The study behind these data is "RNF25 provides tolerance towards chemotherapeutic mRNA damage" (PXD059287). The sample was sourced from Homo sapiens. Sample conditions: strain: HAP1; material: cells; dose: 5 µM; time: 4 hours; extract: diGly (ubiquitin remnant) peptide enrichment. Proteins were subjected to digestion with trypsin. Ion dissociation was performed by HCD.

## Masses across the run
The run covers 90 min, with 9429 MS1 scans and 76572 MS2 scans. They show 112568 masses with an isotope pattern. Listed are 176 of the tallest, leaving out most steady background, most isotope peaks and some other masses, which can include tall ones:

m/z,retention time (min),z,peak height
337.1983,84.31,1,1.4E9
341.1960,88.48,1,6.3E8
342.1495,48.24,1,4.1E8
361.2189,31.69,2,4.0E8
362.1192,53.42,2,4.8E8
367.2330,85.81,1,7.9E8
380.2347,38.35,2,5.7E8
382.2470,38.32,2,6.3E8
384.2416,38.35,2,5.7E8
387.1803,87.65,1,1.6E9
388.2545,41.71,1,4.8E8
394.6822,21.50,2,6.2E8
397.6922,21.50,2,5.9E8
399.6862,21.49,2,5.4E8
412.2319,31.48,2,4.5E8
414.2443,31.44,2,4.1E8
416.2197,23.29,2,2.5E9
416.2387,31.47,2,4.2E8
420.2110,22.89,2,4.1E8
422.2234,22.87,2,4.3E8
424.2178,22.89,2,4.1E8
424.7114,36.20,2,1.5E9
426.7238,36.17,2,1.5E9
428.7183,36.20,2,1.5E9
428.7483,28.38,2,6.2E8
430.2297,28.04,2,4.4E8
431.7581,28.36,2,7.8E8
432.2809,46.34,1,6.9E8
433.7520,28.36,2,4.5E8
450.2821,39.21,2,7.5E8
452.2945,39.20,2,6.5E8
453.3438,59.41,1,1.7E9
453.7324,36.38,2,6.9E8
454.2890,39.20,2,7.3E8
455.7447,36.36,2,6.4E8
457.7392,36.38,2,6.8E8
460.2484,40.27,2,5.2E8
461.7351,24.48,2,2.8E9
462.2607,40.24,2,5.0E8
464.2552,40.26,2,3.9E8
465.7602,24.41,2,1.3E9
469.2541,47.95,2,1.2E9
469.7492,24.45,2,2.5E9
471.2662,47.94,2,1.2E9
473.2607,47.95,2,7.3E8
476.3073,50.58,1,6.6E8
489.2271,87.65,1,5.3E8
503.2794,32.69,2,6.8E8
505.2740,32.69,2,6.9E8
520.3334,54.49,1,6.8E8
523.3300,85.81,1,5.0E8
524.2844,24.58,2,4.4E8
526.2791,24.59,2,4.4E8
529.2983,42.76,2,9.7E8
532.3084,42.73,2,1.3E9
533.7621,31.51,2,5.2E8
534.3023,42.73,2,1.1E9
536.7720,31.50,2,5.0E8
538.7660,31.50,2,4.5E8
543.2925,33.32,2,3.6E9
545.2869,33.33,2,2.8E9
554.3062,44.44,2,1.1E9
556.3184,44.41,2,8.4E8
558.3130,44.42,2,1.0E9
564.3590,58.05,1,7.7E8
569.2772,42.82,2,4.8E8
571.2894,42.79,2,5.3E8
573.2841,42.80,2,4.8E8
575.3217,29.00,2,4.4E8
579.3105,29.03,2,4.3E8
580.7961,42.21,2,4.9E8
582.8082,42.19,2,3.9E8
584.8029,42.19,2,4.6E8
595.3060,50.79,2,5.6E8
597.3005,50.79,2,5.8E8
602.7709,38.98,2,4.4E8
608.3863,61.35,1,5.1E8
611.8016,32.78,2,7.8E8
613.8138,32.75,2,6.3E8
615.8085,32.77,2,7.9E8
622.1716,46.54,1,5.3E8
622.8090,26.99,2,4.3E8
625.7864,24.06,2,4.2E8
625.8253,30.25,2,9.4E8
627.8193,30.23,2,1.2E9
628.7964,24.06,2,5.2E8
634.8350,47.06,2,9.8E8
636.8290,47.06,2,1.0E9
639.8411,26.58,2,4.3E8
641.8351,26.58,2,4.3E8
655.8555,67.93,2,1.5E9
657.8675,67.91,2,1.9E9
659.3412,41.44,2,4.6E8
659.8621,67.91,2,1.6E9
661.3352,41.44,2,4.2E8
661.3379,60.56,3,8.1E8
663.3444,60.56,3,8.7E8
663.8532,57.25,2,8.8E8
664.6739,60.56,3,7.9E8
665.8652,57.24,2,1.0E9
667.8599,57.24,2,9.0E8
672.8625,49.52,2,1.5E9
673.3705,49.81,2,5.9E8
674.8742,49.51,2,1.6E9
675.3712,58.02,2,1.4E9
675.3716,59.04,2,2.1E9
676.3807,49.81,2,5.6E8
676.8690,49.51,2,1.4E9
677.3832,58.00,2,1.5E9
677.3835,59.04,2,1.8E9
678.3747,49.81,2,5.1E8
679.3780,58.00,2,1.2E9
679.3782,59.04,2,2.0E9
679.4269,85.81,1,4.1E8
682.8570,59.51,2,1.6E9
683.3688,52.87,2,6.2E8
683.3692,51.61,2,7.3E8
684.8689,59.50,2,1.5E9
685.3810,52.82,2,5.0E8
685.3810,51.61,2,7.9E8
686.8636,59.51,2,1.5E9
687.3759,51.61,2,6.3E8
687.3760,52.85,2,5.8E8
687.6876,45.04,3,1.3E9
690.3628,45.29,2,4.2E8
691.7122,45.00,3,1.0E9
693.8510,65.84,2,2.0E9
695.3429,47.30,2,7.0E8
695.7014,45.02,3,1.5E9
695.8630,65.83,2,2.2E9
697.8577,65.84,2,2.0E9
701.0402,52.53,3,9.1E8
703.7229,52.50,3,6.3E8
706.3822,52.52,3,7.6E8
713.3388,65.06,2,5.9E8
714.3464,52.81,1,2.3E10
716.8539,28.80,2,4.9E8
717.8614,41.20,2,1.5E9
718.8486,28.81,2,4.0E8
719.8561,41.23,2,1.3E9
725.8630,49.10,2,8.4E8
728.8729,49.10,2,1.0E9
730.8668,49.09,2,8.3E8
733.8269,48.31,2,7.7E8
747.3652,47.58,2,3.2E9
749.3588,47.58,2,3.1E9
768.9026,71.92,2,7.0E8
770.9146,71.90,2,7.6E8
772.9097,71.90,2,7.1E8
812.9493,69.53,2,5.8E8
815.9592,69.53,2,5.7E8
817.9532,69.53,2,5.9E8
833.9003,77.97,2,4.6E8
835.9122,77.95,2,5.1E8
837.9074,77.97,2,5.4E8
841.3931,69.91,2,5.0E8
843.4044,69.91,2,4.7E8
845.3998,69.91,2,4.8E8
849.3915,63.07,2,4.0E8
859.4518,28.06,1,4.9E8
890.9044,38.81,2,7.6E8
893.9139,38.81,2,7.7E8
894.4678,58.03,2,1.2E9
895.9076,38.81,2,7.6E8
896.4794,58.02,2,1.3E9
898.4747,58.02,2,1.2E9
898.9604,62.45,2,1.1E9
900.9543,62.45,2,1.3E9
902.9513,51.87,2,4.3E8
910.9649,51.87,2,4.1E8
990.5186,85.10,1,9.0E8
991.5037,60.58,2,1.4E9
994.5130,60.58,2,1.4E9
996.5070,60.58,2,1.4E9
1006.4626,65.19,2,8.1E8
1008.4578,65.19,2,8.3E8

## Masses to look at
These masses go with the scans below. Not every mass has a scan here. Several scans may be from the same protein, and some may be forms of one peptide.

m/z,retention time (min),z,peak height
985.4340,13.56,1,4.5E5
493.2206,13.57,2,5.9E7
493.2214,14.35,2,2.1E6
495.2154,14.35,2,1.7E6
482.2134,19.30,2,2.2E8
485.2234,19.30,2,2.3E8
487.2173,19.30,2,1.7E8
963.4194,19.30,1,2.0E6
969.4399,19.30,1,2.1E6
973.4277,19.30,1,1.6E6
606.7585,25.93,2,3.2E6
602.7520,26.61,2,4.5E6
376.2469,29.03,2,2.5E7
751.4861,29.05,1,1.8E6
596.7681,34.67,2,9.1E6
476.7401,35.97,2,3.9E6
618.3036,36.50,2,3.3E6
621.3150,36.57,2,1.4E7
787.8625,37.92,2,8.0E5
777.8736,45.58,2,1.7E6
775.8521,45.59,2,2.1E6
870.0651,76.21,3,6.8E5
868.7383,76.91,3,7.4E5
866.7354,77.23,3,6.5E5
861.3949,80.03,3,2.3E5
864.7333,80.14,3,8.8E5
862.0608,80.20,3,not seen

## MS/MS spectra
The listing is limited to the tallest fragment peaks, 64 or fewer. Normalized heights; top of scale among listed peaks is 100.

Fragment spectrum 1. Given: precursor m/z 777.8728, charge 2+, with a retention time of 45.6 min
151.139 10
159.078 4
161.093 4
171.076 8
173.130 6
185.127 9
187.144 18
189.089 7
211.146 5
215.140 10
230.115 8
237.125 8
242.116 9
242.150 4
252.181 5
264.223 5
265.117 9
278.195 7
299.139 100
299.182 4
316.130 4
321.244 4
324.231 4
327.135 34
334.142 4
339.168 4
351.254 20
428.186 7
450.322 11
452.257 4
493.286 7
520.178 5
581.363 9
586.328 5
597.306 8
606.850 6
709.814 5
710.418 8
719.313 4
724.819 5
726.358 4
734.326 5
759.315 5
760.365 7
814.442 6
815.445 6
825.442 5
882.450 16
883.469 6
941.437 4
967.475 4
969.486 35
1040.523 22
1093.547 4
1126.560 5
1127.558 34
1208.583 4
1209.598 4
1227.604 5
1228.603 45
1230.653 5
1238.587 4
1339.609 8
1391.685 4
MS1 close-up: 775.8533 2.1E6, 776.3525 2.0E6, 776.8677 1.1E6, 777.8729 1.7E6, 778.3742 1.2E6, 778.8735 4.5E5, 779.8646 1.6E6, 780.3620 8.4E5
Suggested sequence: YYTSASGDEMVSLK[+4.0251] (confidence 0.99)
Protein: Heat shock protein HSP 90-alpha (HSP90AA1, P07900)
Annotated peaks:
- y1, 151.139
- internal SA, 159.078
- internal TS-CO, 161.093
- internal TS-H2O, 171.076
- internal TS, 189.089
- internal YT-CO, 237.125
- y2, 264.223
- internal YT, 265.117
- a2, 299.139
- b2, 327.135
- y3, 351.254
- b3, 428.186
- y4, 450.322
- y5, 581.363
- y6, 710.418
- y7, 825.442
- y8, 882.450
- y9, 969.486
- y10, 1040.523
- y11, 1127.558
- y12, 1228.603
- y13, 1391.685

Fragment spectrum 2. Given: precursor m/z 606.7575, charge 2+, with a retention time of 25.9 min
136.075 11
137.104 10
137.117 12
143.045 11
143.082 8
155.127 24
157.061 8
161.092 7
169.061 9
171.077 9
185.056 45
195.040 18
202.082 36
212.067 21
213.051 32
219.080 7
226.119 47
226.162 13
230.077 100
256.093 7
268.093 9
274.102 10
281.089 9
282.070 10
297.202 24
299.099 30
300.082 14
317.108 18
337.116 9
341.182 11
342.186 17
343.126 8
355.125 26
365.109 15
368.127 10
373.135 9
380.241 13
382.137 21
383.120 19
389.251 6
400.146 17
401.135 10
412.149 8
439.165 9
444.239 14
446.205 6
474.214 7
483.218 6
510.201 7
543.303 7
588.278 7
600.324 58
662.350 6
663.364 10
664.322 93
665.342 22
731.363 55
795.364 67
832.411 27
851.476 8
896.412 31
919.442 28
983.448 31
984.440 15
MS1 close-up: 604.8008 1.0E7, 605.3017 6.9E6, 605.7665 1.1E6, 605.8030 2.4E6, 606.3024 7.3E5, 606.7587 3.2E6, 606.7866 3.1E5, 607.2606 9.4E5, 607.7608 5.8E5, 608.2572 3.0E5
Suggested sequence: DNSTMGYM[+15.9949]AAK[+8.0142] (confidence 0.99)
Protein: Heat shock protein HSP 90-alpha (HSP90AA1, P07900)
Annotated peaks:
- immonium Y, 136.075
- y1-H2O, 137.117
- internal AA, 143.082
- y1, 155.127
- a2, 202.082
- b2-H2O, 212.067
- b2-NH3, 213.051
- internal M[+15.9949]A, 219.080
- y2, 226.162
- b2, 230.077
- y3, 297.202
- b3-H2O, 299.099
- b3-NH3, 300.082
- b3, 317.108
- internal GYM[+15.9949], 368.127
- y4-CH4SO, 380.241
- b4-H2O, 400.146
- b4-NH3, 401.135
- internal GYM[+15.9949]A, 439.165
- y4, 444.239
- y9-H2O++, 483.218
- y5-CH4SO, 543.303
- y6-CH4SO, 600.324
- y6, 664.322
- y7-CH4SO, 731.363
- y7, 795.364
- y8-CH4SO, 832.411
- y8, 896.412
- y9-CH4SO, 919.442
- y9, 983.448

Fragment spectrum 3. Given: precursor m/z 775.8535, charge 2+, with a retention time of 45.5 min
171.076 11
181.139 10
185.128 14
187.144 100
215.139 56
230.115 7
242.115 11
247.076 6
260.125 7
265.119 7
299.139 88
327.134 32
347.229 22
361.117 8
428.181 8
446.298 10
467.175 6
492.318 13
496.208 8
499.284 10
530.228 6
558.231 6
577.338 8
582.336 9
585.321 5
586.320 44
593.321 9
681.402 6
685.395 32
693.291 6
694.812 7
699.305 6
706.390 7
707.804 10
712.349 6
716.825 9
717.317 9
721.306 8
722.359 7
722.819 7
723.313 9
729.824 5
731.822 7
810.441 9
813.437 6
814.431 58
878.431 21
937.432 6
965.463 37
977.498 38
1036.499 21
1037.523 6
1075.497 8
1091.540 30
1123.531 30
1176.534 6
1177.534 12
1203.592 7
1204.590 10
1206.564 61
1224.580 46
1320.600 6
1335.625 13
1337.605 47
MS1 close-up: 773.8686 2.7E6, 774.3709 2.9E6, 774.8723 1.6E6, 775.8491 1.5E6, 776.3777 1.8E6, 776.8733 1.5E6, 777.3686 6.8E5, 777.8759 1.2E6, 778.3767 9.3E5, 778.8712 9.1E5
Compared with scan 1, this peptide measures about 4.04 Da lighter. The peaks in common include scan 1's b2 and b3. Moved by the same mass: scan 1's y5 to 577.338, y8 to 878.431, y9 to 965.463, y10 to 1036.499, y11 to 1123.531.
Suggested sequence: YYTSASGDEMVSLK (confidence 0.99)
Protein: Heat shock protein HSP 90-alpha (HSP90AA1, P07900)
Annotated peaks:
- internal TSA-H2O, 242.115
- internal TSA, 260.125
- a2, 299.139
- b2, 327.134
- y3, 347.229
- b3, 428.181
- y4, 446.298
- y5, 577.338
- y8, 878.431
- y9, 965.463
- y10, 1036.499
- y11, 1123.531
- y12-H2O, 1206.564
- y12, 1224.580

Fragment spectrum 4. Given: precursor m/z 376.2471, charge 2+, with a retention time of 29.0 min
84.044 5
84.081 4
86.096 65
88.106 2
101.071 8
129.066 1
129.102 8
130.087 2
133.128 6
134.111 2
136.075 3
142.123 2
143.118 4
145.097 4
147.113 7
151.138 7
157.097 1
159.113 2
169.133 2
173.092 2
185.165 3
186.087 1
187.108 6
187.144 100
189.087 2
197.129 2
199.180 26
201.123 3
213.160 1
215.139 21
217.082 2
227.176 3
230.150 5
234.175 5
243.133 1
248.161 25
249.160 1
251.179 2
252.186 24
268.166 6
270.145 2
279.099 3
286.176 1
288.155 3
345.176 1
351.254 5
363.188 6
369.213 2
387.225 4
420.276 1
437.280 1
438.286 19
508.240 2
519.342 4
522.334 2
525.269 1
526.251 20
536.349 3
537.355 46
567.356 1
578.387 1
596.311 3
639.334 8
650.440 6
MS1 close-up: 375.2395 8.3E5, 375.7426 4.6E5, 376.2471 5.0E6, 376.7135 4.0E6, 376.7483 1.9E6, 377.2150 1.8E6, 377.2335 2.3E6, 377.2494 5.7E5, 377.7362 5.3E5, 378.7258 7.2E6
Suggested sequence: TLVSVTK[+4.0251] (confidence 0.99)
Protein: Heat shock protein HSP 90-alpha (HSP90AA1, P07900) (or a close relative)
Annotated peaks:
- immonium L/I, 86.096
- y1-H2O, 133.128
- y1-NH3, 134.111
- y1, 151.138
- internal VS-CO, 159.113
- internal LV-CO, 185.165
- internal VS, 187.108
- a2, 187.144
- b2-H2O, 197.129
- internal VT, 201.123
- internal LV, 213.160
- b2, 215.139
- y2-H2O, 234.175
- y2, 252.186
- internal VSV-H2O, 268.166
- internal SVT-H2O, 270.145
- internal VSV, 286.176
- internal SVT, 288.155
- y3, 351.254
- internal VSVT, 387.225
- y4-H2O, 420.276
- y4, 438.286
- y5-H2O, 519.342
- y5, 537.355
- y6, 650.440

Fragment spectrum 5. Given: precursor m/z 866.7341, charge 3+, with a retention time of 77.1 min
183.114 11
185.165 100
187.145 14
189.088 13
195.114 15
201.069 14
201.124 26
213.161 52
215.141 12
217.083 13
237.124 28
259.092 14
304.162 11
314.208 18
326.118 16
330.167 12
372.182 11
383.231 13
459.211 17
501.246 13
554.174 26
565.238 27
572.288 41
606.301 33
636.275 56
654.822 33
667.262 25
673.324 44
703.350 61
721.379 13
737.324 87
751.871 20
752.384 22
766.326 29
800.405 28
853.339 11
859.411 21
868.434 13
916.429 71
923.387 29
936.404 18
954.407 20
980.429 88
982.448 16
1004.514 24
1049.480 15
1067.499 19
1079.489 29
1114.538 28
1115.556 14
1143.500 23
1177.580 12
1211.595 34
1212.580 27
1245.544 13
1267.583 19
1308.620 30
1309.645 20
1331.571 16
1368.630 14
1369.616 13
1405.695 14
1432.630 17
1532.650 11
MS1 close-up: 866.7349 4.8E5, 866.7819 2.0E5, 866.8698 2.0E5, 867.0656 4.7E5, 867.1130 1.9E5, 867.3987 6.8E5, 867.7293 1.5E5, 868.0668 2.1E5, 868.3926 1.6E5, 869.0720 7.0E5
Suggested sequence: LVTSPC[+125.0477]C[+125.0477]IVTSTYGWTANM[+15.9949]ER (confidence 0.90)
Protein: Heat shock protein HSP 90-alpha (HSP90AA1, P07900)
Annotated peaks:
- a2, 185.165
- b2, 213.161
- y2, 304.162
- b3, 314.208
- b4-H2O, 383.231
- y4-CH4SO, 501.246
- internal PC[+125.0477]C[+125.0477], 554.174
- y4, 565.238
- y5, 636.275
- internal PC[+125.0477]C[+125.0477]I, 667.262
- y6-CH4SO, 673.324
- y6, 737.324
- internal PC[+125.0477]C[+125.0477]IV, 766.326
- y7-CH4SO, 859.411
- y8-CH4SO, 916.429
- y7, 923.387
- b7-H2O, 936.404
- b7, 954.407
- y8, 980.429
- b8-H2O, 1049.480
- b8, 1067.499
- y9-CH4SO, 1079.489
- y9, 1143.500
- b10, 1267.583
- y11, 1331.571
- y12-CH4SO, 1368.630
- y12, 1432.630

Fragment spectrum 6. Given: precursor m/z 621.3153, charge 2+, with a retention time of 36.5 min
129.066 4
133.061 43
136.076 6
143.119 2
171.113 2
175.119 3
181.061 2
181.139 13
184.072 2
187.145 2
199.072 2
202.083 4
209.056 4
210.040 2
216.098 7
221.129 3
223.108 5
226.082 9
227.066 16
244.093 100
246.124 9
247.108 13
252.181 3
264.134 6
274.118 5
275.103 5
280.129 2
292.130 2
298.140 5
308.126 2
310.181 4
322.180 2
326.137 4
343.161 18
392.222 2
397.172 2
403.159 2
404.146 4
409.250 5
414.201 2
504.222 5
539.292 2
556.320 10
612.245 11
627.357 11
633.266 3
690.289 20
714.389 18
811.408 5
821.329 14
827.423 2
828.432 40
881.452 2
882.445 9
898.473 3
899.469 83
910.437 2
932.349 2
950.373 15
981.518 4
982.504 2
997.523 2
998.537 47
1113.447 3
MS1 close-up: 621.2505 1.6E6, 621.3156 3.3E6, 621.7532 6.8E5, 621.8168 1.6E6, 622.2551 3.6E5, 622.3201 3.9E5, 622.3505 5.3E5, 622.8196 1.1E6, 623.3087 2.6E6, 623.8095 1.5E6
Suggested sequence: DQVANSAFVER[+6.0201] (confidence 0.99)
Protein: Heat shock protein HSP 90-alpha (HSP90AA1, P07900)
Annotated peaks:
- internal VA-CO, 143.119
- internal VA, 171.113
- y1, 181.139
- internal NS-H2O, 184.072
- internal NS, 202.083
- a2, 216.098
- b2-H2O, 226.082
- b2-NH3, 227.066
- b2, 244.093
- y2, 310.181
- b3-NH3, 326.137
- b3, 343.161
- y3-NH3, 392.222
- b4-NH3, 397.172
- y3, 409.250
- b4, 414.201
- y4-NH3, 539.292
- y4, 556.320
- y5, 627.357
- y6, 714.389
- y7-NH3, 811.408
- y7, 828.432
- y8-H2O, 881.452
- y8-NH3, 882.445
- y8, 899.469
- y9-NH3, 981.518
- y9, 998.537

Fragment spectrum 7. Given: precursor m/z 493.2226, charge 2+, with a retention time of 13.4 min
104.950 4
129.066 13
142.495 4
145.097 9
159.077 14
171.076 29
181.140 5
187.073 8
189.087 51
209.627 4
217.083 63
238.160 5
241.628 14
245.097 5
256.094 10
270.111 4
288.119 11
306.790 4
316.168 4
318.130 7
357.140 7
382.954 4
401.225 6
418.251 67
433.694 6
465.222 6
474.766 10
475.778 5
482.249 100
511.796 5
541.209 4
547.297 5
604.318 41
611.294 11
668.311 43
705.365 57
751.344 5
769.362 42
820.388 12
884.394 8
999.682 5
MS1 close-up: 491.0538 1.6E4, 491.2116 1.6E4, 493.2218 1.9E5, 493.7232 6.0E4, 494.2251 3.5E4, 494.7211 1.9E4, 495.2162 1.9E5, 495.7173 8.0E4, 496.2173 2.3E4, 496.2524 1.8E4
Suggested sequence: TDTGEPM[+15.9949]GR[+6.0201] (confidence 0.99)
Protein: Heat shock protein HSP 90-alpha (HSP90AA1, P07900)
Annotated peaks:
- internal TG, 159.077
- y1, 181.140
- internal GE, 187.073
- a2, 189.087
- y4-CH4SO++, 209.627
- b2, 217.083
- y2, 238.160
- y4++, 241.628
- internal PM[+15.9949], 245.097
- internal TGE-H2O, 270.111
- internal TGE, 288.119
- b3, 318.130
- b4-H2O, 357.140
- y4-CH4SO, 418.251
- y8-H2O++, 433.694
- y4-NH3, 465.222
- y4, 482.249
- y5-CH4SO, 547.297
- y6-CH4SO, 604.318
- y5, 611.294
- y6, 668.311
- y7-CH4SO, 705.365
- y7-H2O, 751.344
- y7, 769.362
- y8-CH4SO, 820.388
- y8, 884.394

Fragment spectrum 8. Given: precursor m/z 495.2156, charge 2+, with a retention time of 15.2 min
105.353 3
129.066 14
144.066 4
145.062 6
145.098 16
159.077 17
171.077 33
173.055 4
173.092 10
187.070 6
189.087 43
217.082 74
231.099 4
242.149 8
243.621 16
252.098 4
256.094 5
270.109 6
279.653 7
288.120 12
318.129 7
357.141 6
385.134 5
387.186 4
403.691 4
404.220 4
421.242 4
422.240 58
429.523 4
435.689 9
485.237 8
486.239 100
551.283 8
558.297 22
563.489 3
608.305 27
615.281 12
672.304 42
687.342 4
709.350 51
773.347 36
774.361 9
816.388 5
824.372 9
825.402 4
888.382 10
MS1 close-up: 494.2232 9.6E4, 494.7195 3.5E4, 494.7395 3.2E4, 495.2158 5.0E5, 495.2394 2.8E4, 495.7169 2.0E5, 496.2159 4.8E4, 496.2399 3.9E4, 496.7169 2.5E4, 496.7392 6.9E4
Against scan 7, this peptide measures about 3.99 Da heavier. Shared peaks include that scan's b2 and b3. Moved by the same mass, divided by the ion's charge: that scan's y2 to 242.149, y4 to 486.239, y4++ to 243.621, y5 to 615.281, y6 to 672.304.
Suggested sequence: TDTGEPM[+15.9949]GR[+10.0083] (confidence 0.99)
Protein: Heat shock protein HSP 90-alpha (HSP90AA1, P07900)
Annotated peaks:
- internal TG, 159.077
- internal GE, 187.070
- a2, 189.087
- b2, 217.082
- y2, 242.149
- y4++, 243.621
- internal TGE-H2O, 270.109
- internal TGE, 288.120
- b3, 318.129
- b4-H2O, 357.141
- y4-CH4SO, 422.240
- y8-H2O++, 435.689
- y4, 486.239
- y5-CH4SO, 551.283
- y6-CH4SO, 608.305
- y5, 615.281
- y6, 672.304
- y7-CH4SO, 709.350
- y7, 773.347
- y8, 888.382

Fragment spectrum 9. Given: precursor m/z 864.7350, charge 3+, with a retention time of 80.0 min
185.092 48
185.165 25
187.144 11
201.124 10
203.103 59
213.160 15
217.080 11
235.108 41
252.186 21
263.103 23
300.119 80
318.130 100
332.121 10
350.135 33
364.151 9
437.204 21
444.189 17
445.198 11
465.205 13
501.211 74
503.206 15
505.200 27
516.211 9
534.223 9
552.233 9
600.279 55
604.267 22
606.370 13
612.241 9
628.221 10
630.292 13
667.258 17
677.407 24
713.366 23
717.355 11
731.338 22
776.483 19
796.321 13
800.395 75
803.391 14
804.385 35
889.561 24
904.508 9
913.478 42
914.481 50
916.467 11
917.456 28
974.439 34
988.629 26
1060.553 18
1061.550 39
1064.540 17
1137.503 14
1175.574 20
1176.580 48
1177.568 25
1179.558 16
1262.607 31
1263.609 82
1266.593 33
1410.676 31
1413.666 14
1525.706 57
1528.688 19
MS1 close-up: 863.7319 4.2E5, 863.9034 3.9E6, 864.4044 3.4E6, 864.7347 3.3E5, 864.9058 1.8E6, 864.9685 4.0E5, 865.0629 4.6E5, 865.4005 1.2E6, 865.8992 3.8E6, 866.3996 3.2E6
Compared with scan 5, the neutral mass is about 6.00 Da lighter. The peaks in common include that scan's b2. Moved by the same mass: that scan's y5 to 630.292, y6 to 731.338, y8 to 974.439, y9 to 1137.503.
Suggested sequence: LVTSPC[+125.0477]C[+125.0477]IVTSTYGWTANMER[+10.0083] (confidence 0.80)
Protein: Heat shock protein HSP 90-alpha (HSP90AA1, P07900), if the peptide is right
Annotated peaks:
- a2, 185.165
- b2, 213.160
- y5, 630.292
- y6, 731.338
- y8, 974.439
- y9, 1137.503
- y13, 1525.706

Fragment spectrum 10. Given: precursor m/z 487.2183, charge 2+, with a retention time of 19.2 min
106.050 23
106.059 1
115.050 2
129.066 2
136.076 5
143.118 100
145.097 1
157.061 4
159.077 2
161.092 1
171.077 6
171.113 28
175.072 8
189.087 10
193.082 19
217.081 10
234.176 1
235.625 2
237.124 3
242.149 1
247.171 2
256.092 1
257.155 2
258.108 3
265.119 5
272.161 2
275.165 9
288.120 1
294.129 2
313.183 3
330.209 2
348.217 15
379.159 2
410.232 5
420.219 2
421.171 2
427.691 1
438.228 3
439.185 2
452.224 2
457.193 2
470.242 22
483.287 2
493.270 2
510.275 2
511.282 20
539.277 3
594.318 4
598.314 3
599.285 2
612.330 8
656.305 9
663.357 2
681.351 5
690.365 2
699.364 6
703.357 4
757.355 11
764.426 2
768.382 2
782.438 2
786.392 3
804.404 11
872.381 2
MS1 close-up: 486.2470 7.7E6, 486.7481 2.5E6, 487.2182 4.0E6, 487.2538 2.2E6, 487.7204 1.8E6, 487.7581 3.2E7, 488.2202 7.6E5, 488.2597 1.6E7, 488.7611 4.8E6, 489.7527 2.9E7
Against scan 8, this peptide measures about 15.99 Da lighter. Recurring here: that scan's b2 and y2. Moved by the same mass, divided by the ion's charge: scan 8's y4 to 470.242, y4++ to 235.625, y5 to 599.285, y6 to 656.305, y7 to 757.355.
Suggested sequence: TDTGEPMGR[+10.0083] (confidence 0.99)
Protein: Heat shock protein HSP 90-alpha (HSP90AA1, P07900)
Annotated peaks:
- a2, 189.087
- b2, 217.081
- y4++, 235.625
- y2, 242.149
- y8-H2O++, 427.691
- y4, 470.242
- y5, 599.285
- y6, 656.305
- y7, 757.355
- y8, 872.381

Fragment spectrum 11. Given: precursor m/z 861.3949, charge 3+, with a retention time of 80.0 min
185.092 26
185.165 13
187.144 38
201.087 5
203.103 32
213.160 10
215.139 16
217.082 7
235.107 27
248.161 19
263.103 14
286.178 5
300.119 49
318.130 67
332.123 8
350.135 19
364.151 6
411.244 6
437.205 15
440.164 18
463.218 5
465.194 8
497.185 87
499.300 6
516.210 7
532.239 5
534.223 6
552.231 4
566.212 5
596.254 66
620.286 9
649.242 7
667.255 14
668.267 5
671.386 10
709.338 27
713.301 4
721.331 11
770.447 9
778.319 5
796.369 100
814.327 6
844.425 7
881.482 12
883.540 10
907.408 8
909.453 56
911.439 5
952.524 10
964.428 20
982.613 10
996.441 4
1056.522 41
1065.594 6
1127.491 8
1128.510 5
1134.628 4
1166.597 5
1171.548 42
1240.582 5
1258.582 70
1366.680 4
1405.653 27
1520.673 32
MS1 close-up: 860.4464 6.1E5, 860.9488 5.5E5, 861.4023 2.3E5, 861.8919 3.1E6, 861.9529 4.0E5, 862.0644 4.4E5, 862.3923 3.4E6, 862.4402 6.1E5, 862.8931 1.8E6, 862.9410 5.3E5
Compared with scan 5, this peptide measures about 16.02 Da lighter. The peaks in common include that scan's b2. Shifted by that mass: that scan's y8 to 964.428, y9 to 1127.491.
Suggested sequence: LVTSPC[+125.0477]C[+125.0477]IVTSTYGWTANMER (confidence 0.90)
Protein: Heat shock protein HSP 90-alpha (HSP90AA1, P07900)
Annotated peaks:
- a2, 185.165
- b2, 213.160
- y5, 620.286
- y6, 721.331
- y7, 907.408
- y8, 964.428
- y9, 1127.491

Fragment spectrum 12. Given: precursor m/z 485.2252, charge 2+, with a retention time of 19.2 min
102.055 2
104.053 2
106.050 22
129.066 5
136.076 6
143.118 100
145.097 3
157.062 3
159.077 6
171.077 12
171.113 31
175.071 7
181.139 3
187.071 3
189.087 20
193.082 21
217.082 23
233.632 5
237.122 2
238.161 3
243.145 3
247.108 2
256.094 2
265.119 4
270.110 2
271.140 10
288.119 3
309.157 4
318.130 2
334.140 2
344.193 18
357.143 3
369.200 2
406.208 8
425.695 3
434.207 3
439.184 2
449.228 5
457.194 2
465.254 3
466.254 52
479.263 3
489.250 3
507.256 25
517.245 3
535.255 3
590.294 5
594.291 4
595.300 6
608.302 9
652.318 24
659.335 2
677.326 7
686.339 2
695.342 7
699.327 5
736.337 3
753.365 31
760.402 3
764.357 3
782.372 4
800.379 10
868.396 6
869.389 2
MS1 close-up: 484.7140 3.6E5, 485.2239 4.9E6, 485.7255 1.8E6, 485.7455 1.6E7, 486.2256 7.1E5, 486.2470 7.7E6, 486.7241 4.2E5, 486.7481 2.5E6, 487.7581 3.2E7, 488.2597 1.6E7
Against scan 7, this peptide measures about 15.99 Da lighter. Recurring here: that scan's b2, b3, y1 and y2. Shifted by that mass, divided by the ion's charge: scan 7's y4 to 466.254, y4++ to 233.632, y5 to 595.300, y6 to 652.318, y7 to 753.365.
Suggested sequence: TDTGEPMGR[+6.0201] (confidence 0.99)
Protein: Heat shock protein HSP 90-alpha (HSP90AA1, P07900)
Annotated peaks:
- immonium E, 102.055
- immonium M, 104.053
- y1, 181.139
- a2, 189.087
- b2, 217.082
- y4++, 233.632
- y2, 238.161
- internal TGE-H2O, 270.110
- internal TGE, 288.119
- b3, 318.130
- b4-H2O, 357.143
- y3, 369.200
- y8-H2O++, 425.695
- y4-NH3, 449.228
- y4, 466.254
- y5, 595.300
- y6, 652.318
- y7-NH3, 736.337
- y7, 753.365
- y8, 868.396

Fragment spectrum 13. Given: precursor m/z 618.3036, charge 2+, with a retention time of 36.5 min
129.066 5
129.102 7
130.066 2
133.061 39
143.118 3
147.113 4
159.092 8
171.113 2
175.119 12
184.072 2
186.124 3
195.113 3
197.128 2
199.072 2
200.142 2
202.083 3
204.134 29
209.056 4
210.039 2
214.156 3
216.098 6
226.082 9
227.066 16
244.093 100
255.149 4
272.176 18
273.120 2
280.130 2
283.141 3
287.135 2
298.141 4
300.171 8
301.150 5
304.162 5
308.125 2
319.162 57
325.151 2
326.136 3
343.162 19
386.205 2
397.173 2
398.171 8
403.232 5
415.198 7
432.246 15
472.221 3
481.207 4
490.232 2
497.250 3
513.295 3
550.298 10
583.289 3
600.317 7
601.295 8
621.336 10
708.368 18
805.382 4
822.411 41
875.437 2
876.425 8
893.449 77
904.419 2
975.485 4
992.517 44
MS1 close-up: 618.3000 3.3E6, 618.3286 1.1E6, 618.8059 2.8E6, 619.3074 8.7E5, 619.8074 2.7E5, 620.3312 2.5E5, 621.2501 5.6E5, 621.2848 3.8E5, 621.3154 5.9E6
Against scan 6, the neutral mass is about 6.02 Da lighter. The peaks in common include scan 6's b2 and b3. Shifted by that mass: that scan's y1 to 175.119, y2 to 304.162, y3 to 403.232, y4 to 550.298, y5 to 621.336.
Suggested sequence: DQVANSAFVER (confidence 0.99)
Protein: Heat shock protein HSP 90-alpha (HSP90AA1, P07900)
Annotated peaks:
- internal VA-CO, 143.118
- internal VA, 171.113
- y1, 175.119
- internal NS-H2O, 184.072
- internal NS, 202.083
- a2, 216.098
- b2-H2O, 226.082
- b2-NH3, 227.066
- b2, 244.093
- internal ANS, 273.120
- y2-NH3, 287.135
- y2, 304.162
- b3-H2O, 325.151
- b3-NH3, 326.136
- b3, 343.162
- y3-NH3, 386.205
- b4-NH3, 397.173
- y3, 403.232
- y4, 550.298
- y5, 621.336
- y6, 708.368
- y7-NH3, 805.382
- y7, 822.411
- y8-H2O, 875.437
- y8-NH3, 876.425
- y8, 893.449
- y9-NH3, 975.485
- y9, 992.517

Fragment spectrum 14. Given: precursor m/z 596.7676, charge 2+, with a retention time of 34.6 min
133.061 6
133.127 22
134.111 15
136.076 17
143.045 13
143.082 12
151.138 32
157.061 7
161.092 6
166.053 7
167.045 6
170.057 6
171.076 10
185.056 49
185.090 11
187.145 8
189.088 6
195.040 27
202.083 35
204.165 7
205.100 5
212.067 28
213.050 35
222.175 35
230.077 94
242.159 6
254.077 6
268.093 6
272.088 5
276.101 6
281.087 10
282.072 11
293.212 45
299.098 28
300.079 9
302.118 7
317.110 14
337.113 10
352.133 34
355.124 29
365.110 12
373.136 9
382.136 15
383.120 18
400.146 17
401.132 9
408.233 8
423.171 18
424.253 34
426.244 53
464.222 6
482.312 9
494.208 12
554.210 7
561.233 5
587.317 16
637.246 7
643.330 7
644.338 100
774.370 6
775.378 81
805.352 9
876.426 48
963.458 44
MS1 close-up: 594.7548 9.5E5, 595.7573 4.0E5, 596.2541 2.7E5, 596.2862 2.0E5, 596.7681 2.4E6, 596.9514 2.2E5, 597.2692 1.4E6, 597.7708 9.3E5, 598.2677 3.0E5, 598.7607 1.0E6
Compared with scan 2, the neutral mass is about 19.98 Da lighter. Shared peaks include scan 2's b2 and b3. Moved by the same mass: scan 2's y4 to 424.253, y6 to 644.338, y7 to 775.378, y8 to 876.426, y9 to 963.458.
Suggested sequence: DNSTMGYMAAK[+4.0251] (confidence 0.99)
Protein: Heat shock protein HSP 90-alpha (HSP90AA1, P07900)
Annotated peaks:
- y1-H2O, 133.127
- y1-NH3, 134.111
- immonium Y, 136.076
- internal AA, 143.082
- y1, 151.138
- internal ST-CO, 161.092
- internal ST-H2O, 171.076
- internal ST, 189.088
- a2, 202.083
- y2-H2O, 204.165
- b2-H2O, 212.067
- b2-NH3, 213.050
- y2, 222.175
- b2, 230.077
- y3, 293.212
- b3-H2O, 299.098
- b3-NH3, 300.079
- b3, 317.110
- internal MGY, 352.133
- b4-H2O, 400.146
- b4-NH3, 401.132
- internal GYMA, 423.171
- y4, 424.253
- y5, 587.317
- y6, 644.338
- y7, 775.378
- y8, 876.426
- y9, 963.458

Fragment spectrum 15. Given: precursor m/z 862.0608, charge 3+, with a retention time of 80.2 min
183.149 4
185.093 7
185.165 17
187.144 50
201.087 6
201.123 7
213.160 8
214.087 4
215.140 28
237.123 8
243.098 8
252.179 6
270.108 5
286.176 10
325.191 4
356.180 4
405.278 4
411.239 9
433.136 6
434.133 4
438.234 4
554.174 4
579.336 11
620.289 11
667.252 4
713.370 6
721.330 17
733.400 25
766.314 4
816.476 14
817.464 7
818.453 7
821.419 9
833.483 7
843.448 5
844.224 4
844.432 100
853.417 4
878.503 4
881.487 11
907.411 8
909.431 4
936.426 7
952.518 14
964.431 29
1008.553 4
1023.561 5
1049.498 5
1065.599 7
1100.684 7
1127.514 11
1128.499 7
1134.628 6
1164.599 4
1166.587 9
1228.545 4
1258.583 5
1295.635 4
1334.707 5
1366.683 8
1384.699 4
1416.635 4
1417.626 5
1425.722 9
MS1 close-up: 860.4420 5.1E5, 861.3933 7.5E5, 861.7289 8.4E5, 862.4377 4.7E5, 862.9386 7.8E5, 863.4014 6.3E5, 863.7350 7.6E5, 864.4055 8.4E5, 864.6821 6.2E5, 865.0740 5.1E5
Suggested sequence: LVTSPC[+125.0477]C[+125.0477]IVTSTYGWTANMER isolated at M+2 (confidence 0.90)
Protein: Heat shock protein HSP 90-alpha (HSP90AA1, P07900)
Annotated peaks:
- a2, 185.165
- b2, 213.160
- y5, 620.289
- y6, 721.330
- y7, 907.411
- y8, 964.431
- b8-H2O, 1049.498
- y9, 1127.514
- y10, 1228.545
- y12, 1416.635

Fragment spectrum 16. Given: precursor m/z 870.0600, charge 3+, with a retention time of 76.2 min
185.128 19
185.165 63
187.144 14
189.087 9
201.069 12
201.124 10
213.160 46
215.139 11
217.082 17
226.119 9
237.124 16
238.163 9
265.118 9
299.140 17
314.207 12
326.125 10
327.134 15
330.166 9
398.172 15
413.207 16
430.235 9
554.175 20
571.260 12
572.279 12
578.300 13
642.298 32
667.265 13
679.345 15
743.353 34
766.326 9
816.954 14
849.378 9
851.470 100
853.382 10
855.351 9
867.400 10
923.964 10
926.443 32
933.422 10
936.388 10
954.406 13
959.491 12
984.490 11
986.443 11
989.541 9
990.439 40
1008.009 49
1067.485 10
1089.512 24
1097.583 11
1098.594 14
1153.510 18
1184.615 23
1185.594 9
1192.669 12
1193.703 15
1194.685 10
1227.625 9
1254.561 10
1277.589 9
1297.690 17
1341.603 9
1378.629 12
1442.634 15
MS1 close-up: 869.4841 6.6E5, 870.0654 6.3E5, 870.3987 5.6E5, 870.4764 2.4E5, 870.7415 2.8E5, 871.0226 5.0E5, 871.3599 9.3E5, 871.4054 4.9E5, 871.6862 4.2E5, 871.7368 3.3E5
Compared with scan 5, the neutral mass is about 9.98 Da heavier. Recurring here: scan 5's b2, b3, b7 and b8. Shifted by that mass: that scan's y12 to 1442.634.
Suggested sequence: LVTSPC[+125.0477]C[+125.0477]IVTSTYGWTANM[+15.9949]ER[+10.0083] (confidence 0.90)
Protein: Heat shock protein HSP 90-alpha (HSP90AA1, P07900)
Annotated peaks:
- y1, 185.128
- a2, 185.165
- b2, 213.160
- b3, 314.207
- internal PC[+125.0477]C[+125.0477], 554.175
- internal PC[+125.0477]C[+125.0477]I, 667.265
- internal PC[+125.0477]C[+125.0477]IV, 766.326
- y8-CH4SO, 926.443
- y7, 933.422
- b7-H2O, 936.388
- b7, 954.406
- y8, 990.439
- b8, 1067.485
- y9, 1153.510
- y10, 1254.561
- y11-CH4SO, 1277.589
- y11, 1341.603
- y12-CH4SO, 1378.629
- y12, 1442.634

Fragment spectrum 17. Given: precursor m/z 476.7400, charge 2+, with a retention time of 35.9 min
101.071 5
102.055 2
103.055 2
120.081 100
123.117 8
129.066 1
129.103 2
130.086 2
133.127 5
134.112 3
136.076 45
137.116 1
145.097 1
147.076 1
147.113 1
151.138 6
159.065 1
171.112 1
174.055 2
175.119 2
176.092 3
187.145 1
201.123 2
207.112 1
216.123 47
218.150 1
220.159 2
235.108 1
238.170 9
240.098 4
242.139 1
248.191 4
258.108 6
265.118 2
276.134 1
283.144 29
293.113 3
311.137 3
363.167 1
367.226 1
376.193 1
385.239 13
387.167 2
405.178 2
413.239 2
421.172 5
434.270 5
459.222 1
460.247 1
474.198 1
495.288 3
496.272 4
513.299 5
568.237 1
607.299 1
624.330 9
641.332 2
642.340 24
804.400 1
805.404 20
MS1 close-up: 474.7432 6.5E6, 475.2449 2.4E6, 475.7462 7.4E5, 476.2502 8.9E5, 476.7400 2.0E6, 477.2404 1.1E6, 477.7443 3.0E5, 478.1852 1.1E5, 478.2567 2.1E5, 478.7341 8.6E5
Suggested sequence: FYEQFSK[+4.0251] (confidence 0.99)
Protein: Heat shock protein HSP 90-alpha (HSP90AA1, P07900)
Annotated peaks:
- immonium Q, 101.071
- immonium E, 102.055
- immonium F, 120.081
- y1-H2O, 133.127
- y1-NH3, 134.112
- immonium Y, 136.076
- y1, 151.138
- internal FS-CO, 207.112
- y2-H2O, 220.159
- internal FS, 235.108
- y2, 238.170
- internal EQ-H2O, 240.098
- internal EQ, 258.108
- internal YE-CO, 265.118
- internal QF, 276.134
- a2, 283.144
- internal YE, 293.113
- b2, 311.137
- internal QFS, 363.167
- y3-H2O, 367.226
- y3, 385.239
- internal EQF-H2O, 387.167
- internal EQF, 405.178
- internal YEQ, 421.172
- y4-H2O, 495.288
- y4-NH3, 496.272
- y4, 513.299
- b4, 568.237
- y5-H2O, 624.330
- y5, 642.340
- y6, 805.404

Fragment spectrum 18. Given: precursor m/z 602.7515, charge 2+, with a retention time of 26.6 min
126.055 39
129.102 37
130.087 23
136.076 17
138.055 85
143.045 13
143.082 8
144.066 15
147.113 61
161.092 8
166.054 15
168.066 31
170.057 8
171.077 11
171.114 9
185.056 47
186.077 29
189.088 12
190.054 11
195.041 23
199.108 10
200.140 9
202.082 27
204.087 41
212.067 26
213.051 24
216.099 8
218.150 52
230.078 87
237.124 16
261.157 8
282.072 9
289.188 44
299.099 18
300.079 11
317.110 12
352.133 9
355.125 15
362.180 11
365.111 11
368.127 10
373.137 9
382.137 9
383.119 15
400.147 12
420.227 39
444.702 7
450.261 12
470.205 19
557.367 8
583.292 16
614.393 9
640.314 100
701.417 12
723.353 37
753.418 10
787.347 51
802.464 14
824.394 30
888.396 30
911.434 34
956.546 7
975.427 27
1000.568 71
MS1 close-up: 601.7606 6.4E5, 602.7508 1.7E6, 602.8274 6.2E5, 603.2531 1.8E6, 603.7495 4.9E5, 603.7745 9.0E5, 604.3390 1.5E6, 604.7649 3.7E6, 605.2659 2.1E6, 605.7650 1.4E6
Relative to scan 2, this peptide measures about 8.01 Da lighter. Shared peaks include that scan's b2 and b3. Shifted by that mass: scan 2's y1 to 147.113, y2 to 218.150, y3 to 289.188, y7 to 787.347, y8 to 888.396.
Suggested sequence: DNSTM[+15.9949]GYMAAK (confidence 0.99)
Protein: Heat shock protein HSP 90-alpha (HSP90AA1, P07900)
Annotated peaks:
- y1-H2O, 129.102
- y1-NH3, 130.087
- immonium Y, 136.076
- internal AA, 143.082
- y1, 147.113
- internal ST-CO, 161.092
- internal ST-H2O, 171.077
- internal ST, 189.088
- y2-H2O, 200.140
- a2, 202.082
- b2-H2O, 212.067
- b2-NH3, 213.051
- y2, 218.150
- b2, 230.078
- y3, 289.188
- b3-H2O, 299.099
- b3-NH3, 300.079
- b3, 317.110
- internal GYM, 352.133
- internal M[+15.9949]GY, 368.127
- b4-H2O, 400.147
- y4, 420.227
- y8++, 444.702
- y5, 583.292
- y6, 640.314
- y7-CH4SO, 723.353
- y7, 787.347
- y8-CH4SO, 824.394
- y8, 888.396
- y9-CH4SO, 911.434
- y9, 975.427

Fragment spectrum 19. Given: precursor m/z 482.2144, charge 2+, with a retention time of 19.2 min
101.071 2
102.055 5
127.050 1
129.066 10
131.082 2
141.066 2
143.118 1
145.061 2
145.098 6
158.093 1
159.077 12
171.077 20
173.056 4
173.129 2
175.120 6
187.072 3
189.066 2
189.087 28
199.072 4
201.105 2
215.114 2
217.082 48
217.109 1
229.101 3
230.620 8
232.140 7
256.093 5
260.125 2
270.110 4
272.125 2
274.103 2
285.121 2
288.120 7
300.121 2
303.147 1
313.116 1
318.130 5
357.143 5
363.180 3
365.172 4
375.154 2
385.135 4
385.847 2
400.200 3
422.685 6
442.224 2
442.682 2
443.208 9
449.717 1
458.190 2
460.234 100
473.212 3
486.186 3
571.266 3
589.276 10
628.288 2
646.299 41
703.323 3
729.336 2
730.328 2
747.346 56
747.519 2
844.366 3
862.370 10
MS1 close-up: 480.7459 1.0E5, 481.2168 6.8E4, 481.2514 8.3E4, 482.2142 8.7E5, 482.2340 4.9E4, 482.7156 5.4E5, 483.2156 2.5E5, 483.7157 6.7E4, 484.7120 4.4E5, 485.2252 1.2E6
Against scan 12, this peptide measures about 6.02 Da lighter. Recurring here: scan 12's b2 and b3. Shifted by that mass, divided by the ion's charge: that scan's y1 to 175.120, y2 to 232.140, y3 to 363.180, y4 to 460.234, y4++ to 230.620.
Suggested sequence: TDTGEPMGR (confidence 0.99)
Protein: Heat shock protein HSP 90-alpha (HSP90AA1, P07900)
Annotated peaks:
- immonium E, 102.055
- internal TG-CO, 131.082
- internal TG-H2O, 141.066
- y1-NH3, 158.093
- internal TG, 159.077
- y1, 175.120
- internal GE, 187.072
- a2, 189.087
- b2-H2O, 199.072
- internal PM-CO, 201.105
- y2-NH3, 215.114
- b2, 217.082
- internal PM, 229.101
- y4++, 230.620
- y2, 232.140
- internal DTG-H2O, 256.093
- internal TGE-H2O, 270.110
- internal DTG, 274.103
- internal TGE, 288.120
- b3-H2O, 300.121
- b3, 318.130
- b4-H2O, 357.143
- y3, 363.180
- y7-H2O++, 365.172
- b4, 375.154
- y8-H2O++, 422.685
- y4-H2O, 442.224
- y4-NH3, 443.208
- y4, 460.234
- precursor-H2O++, 473.212
- b5-H2O, 486.186
- y5-H2O, 571.266
- y5, 589.276
- y6-H2O, 628.288
- y6, 646.299
- y7-H2O, 729.336
- y7, 747.346
- y8-H2O, 844.366
- y8, 862.370

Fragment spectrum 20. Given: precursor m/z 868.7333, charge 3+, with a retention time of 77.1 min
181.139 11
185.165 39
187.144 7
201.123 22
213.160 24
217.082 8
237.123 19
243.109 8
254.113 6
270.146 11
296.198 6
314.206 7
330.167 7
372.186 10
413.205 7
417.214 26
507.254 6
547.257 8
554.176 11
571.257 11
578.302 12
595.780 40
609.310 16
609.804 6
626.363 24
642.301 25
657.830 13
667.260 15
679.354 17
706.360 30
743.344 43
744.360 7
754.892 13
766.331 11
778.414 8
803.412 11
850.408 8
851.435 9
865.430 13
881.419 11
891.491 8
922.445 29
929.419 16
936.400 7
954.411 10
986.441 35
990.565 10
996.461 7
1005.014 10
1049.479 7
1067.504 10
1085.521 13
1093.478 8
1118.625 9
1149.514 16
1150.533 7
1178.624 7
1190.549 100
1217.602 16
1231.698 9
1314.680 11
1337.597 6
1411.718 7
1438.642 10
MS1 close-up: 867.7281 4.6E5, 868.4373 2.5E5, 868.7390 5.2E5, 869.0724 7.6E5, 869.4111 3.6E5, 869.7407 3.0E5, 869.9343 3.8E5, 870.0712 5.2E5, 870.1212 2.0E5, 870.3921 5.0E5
Against scan 5, this peptide measures about 6.00 Da heavier. The peaks in common include scan 5's b2, b3, b7 and b8. Moved by the same mass: that scan's y8 to 986.441, y9 to 1149.514, y11 to 1337.597, y12 to 1438.642.
Suggested sequence: LVTSPC[+125.0477]C[+125.0477]IVTSTYGWTANM[+15.9949]ER[+6.0201] (confidence 0.90)
Protein: Heat shock protein HSP 90-alpha (HSP90AA1, P07900)
Annotated peaks:
- y1, 181.139
- a2, 185.165
- b2, 213.160
- b3-H2O, 296.198
- b3, 314.206
- internal PC[+125.0477]C[+125.0477], 554.176
- y4, 571.257
- y5-CH4SO, 578.302
- y5, 642.301
- internal PC[+125.0477]C[+125.0477]I, 667.260
- y6, 743.344
- internal PC[+125.0477]C[+125.0477]IV, 766.331
- y7-CH4SO, 865.430
- y8-CH4SO, 922.445
- y7, 929.419
- b7-H2O, 936.400
- b7, 954.411
- y8, 986.441
- b8-H2O, 1049.479
- b8, 1067.504
- y17-H2O++, 1093.478
- y9, 1149.514
- y11, 1337.597
- y12, 1438.642

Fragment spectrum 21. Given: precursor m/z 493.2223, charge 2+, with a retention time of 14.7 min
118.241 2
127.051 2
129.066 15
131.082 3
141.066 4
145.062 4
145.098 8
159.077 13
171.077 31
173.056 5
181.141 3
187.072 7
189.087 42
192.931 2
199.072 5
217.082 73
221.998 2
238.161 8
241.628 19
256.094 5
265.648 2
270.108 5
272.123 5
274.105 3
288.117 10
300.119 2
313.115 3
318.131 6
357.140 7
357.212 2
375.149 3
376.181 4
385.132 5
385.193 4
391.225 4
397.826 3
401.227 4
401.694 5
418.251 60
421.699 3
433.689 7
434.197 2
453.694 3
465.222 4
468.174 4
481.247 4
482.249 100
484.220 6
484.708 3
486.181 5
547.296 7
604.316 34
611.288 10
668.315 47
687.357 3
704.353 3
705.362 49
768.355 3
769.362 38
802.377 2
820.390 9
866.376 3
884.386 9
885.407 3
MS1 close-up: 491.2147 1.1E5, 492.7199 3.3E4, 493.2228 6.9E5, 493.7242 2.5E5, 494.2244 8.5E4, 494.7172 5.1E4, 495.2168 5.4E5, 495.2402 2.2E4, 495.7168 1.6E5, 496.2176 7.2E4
Same precursor as scan 7. Shared peaks include that scan's y1, y2, y4, y4++, y5, y6, y7 and y8.
Suggested sequence: TDTGEPM[+15.9949]GR[+6.0201] (confidence 0.99)
Protein: Heat shock protein HSP 90-alpha (HSP90AA1, P07900)
Annotated peaks:
- internal TG-CO, 131.082
- internal TG-H2O, 141.066
- internal TG, 159.077
- y1, 181.141
- internal GE, 187.072
- a2, 189.087
- b2-H2O, 199.072
- b2, 217.082
- y2, 238.161
- y4++, 241.628
- internal DTG-H2O, 256.094
- internal TGE-H2O, 270.108
- internal DTG, 274.105
- internal TGE, 288.117
- b3-H2O, 300.119
- b3, 318.131
- b4-H2O, 357.140
- b4, 375.149
- y7-H2O++, 376.181
- y3, 385.193
- y4-CH4SO, 418.251
- y8-H2O++, 433.689
- y4-NH3, 465.222
- y4, 482.249
- precursor-H2O++, 484.220
- precursor-NH3++, 484.708
- b5-H2O, 486.181
- y5-CH4SO, 547.296
- y6-CH4SO, 604.316
- y5, 611.288
- y6, 668.315
- y7-CH4SO, 705.362
- y7, 769.362
- y8-CH4SO, 820.390
- y8-H2O, 866.376
- y8, 884.386

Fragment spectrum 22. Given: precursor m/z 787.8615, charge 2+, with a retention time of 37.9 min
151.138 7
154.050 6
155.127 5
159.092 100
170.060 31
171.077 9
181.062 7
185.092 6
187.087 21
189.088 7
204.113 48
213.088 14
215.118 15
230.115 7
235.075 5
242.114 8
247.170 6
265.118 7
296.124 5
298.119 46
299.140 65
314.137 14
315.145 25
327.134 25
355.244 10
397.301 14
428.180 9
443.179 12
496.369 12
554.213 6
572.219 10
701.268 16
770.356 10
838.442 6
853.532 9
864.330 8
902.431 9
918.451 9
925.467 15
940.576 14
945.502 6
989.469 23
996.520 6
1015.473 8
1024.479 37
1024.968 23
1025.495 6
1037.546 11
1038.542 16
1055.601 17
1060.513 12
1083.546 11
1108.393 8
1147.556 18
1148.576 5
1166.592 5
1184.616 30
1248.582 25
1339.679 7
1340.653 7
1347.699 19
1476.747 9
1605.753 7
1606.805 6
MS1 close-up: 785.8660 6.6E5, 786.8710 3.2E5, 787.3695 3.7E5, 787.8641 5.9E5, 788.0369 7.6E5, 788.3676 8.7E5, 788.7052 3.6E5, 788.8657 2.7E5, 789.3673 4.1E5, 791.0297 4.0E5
Against scan 3, the neutral mass is about 24.02 Da heavier. Shared peaks include that scan's b2 and b3. Shifted by that mass: that scan's y8 to 902.431, y9 to 989.469, y10 to 1060.513, y11 to 1147.556, y12 to 1248.582.
Suggested sequence: YYTSASGDEM[+15.9949]VSLK[+8.0142] (confidence 0.99)
Protein: Heat shock protein HSP 90-alpha (HSP90AA1, P07900)
Annotated peaks:
- y1, 155.127
- a2, 299.140
- b2, 327.134
- y3, 355.244
- b3, 428.180
- y8-CH4SO, 838.442
- y8, 902.431
- y9-CH4SO, 925.467
- y9, 989.469
- y10, 1060.513
- y11-CH4SO, 1083.546
- y11, 1147.556
- y12, 1248.582

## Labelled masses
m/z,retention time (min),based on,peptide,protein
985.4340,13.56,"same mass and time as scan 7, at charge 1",TDTGEPM[+15.9949]GR[+6.0201],HSP90AA1
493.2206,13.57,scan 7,TDTGEPM[+15.9949]GR[+6.0201],HSP90AA1
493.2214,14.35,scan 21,TDTGEPM[+15.9949]GR[+6.0201],HSP90AA1
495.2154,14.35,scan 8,TDTGEPM[+15.9949]GR[+10.0083],HSP90AA1
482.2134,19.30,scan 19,TDTGEPMGR,HSP90AA1
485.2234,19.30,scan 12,TDTGEPMGR[+6.0201],HSP90AA1
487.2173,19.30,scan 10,TDTGEPMGR[+10.0083],HSP90AA1
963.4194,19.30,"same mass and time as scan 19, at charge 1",TDTGEPMGR,HSP90AA1
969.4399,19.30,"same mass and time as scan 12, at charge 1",TDTGEPMGR[+6.0201],HSP90AA1
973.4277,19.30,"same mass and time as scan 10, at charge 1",TDTGEPMGR[+10.0083],HSP90AA1
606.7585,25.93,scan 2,DNSTMGYM[+15.9949]AAK[+8.0142],HSP90AA1
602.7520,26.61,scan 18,DNSTM[+15.9949]GYMAAK,HSP90AA1
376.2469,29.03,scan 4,TLVSVTK[+4.0251],HSP90AA1 (or a close relative)
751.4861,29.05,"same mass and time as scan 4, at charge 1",TLVSVTK[+4.0251],HSP90AA1 (or a close relative)
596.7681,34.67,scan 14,DNSTMGYMAAK[+4.0251],HSP90AA1
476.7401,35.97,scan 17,FYEQFSK[+4.0251],HSP90AA1
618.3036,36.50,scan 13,DQVANSAFVER,HSP90AA1
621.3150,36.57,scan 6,DQVANSAFVER[+6.0201],HSP90AA1
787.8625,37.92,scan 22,YYTSASGDEM[+15.9949]VSLK[+8.0142],HSP90AA1
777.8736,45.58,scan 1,YYTSASGDEMVSLK[+4.0251],HSP90AA1
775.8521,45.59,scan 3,YYTSASGDEMVSLK,HSP90AA1
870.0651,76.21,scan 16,LVTSPC[+125.0477]C[+125.0477]IVTSTYGWTANM[+15.9949]ER[+10.0083],HSP90AA1
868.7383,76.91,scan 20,LVTSPC[+125.0477]C[+125.0477]IVTSTYGWTANM[+15.9949]ER[+6.0201],HSP90AA1
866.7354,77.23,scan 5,LVTSPC[+125.0477]C[+125.0477]IVTSTYGWTANM[+15.9949]ER,HSP90AA1
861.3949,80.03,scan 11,LVTSPC[+125.0477]C[+125.0477]IVTSTYGWTANMER,HSP90AA1
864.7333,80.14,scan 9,LVTSPC[+125.0477]C[+125.0477]IVTSTYGWTANMER[+10.0083] (uncertain),"HSP90AA1, if the peptide is right"
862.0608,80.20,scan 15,LVTSPC[+125.0477]C[+125.0477]IVTSTYGWTANMER isolated at M+2,HSP90AA1

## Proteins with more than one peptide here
- Scans 1, 2, 3, 4, 5, 6, 7, 8, 10, 11, 12, 13, 14, 15, 16, 17, 18, 19, 20, 21 and 22: 7 peptides of Heat shock protein HSP 90-alpha (HSP90AA1, P07900). These scans cover residues 174-182, 437-443, 465-478, 500-510, 540-546, 592-612 and 621-631 of its 732 residues. 1 of the peptides could also come from a close relative. Scan 9 may belong here too.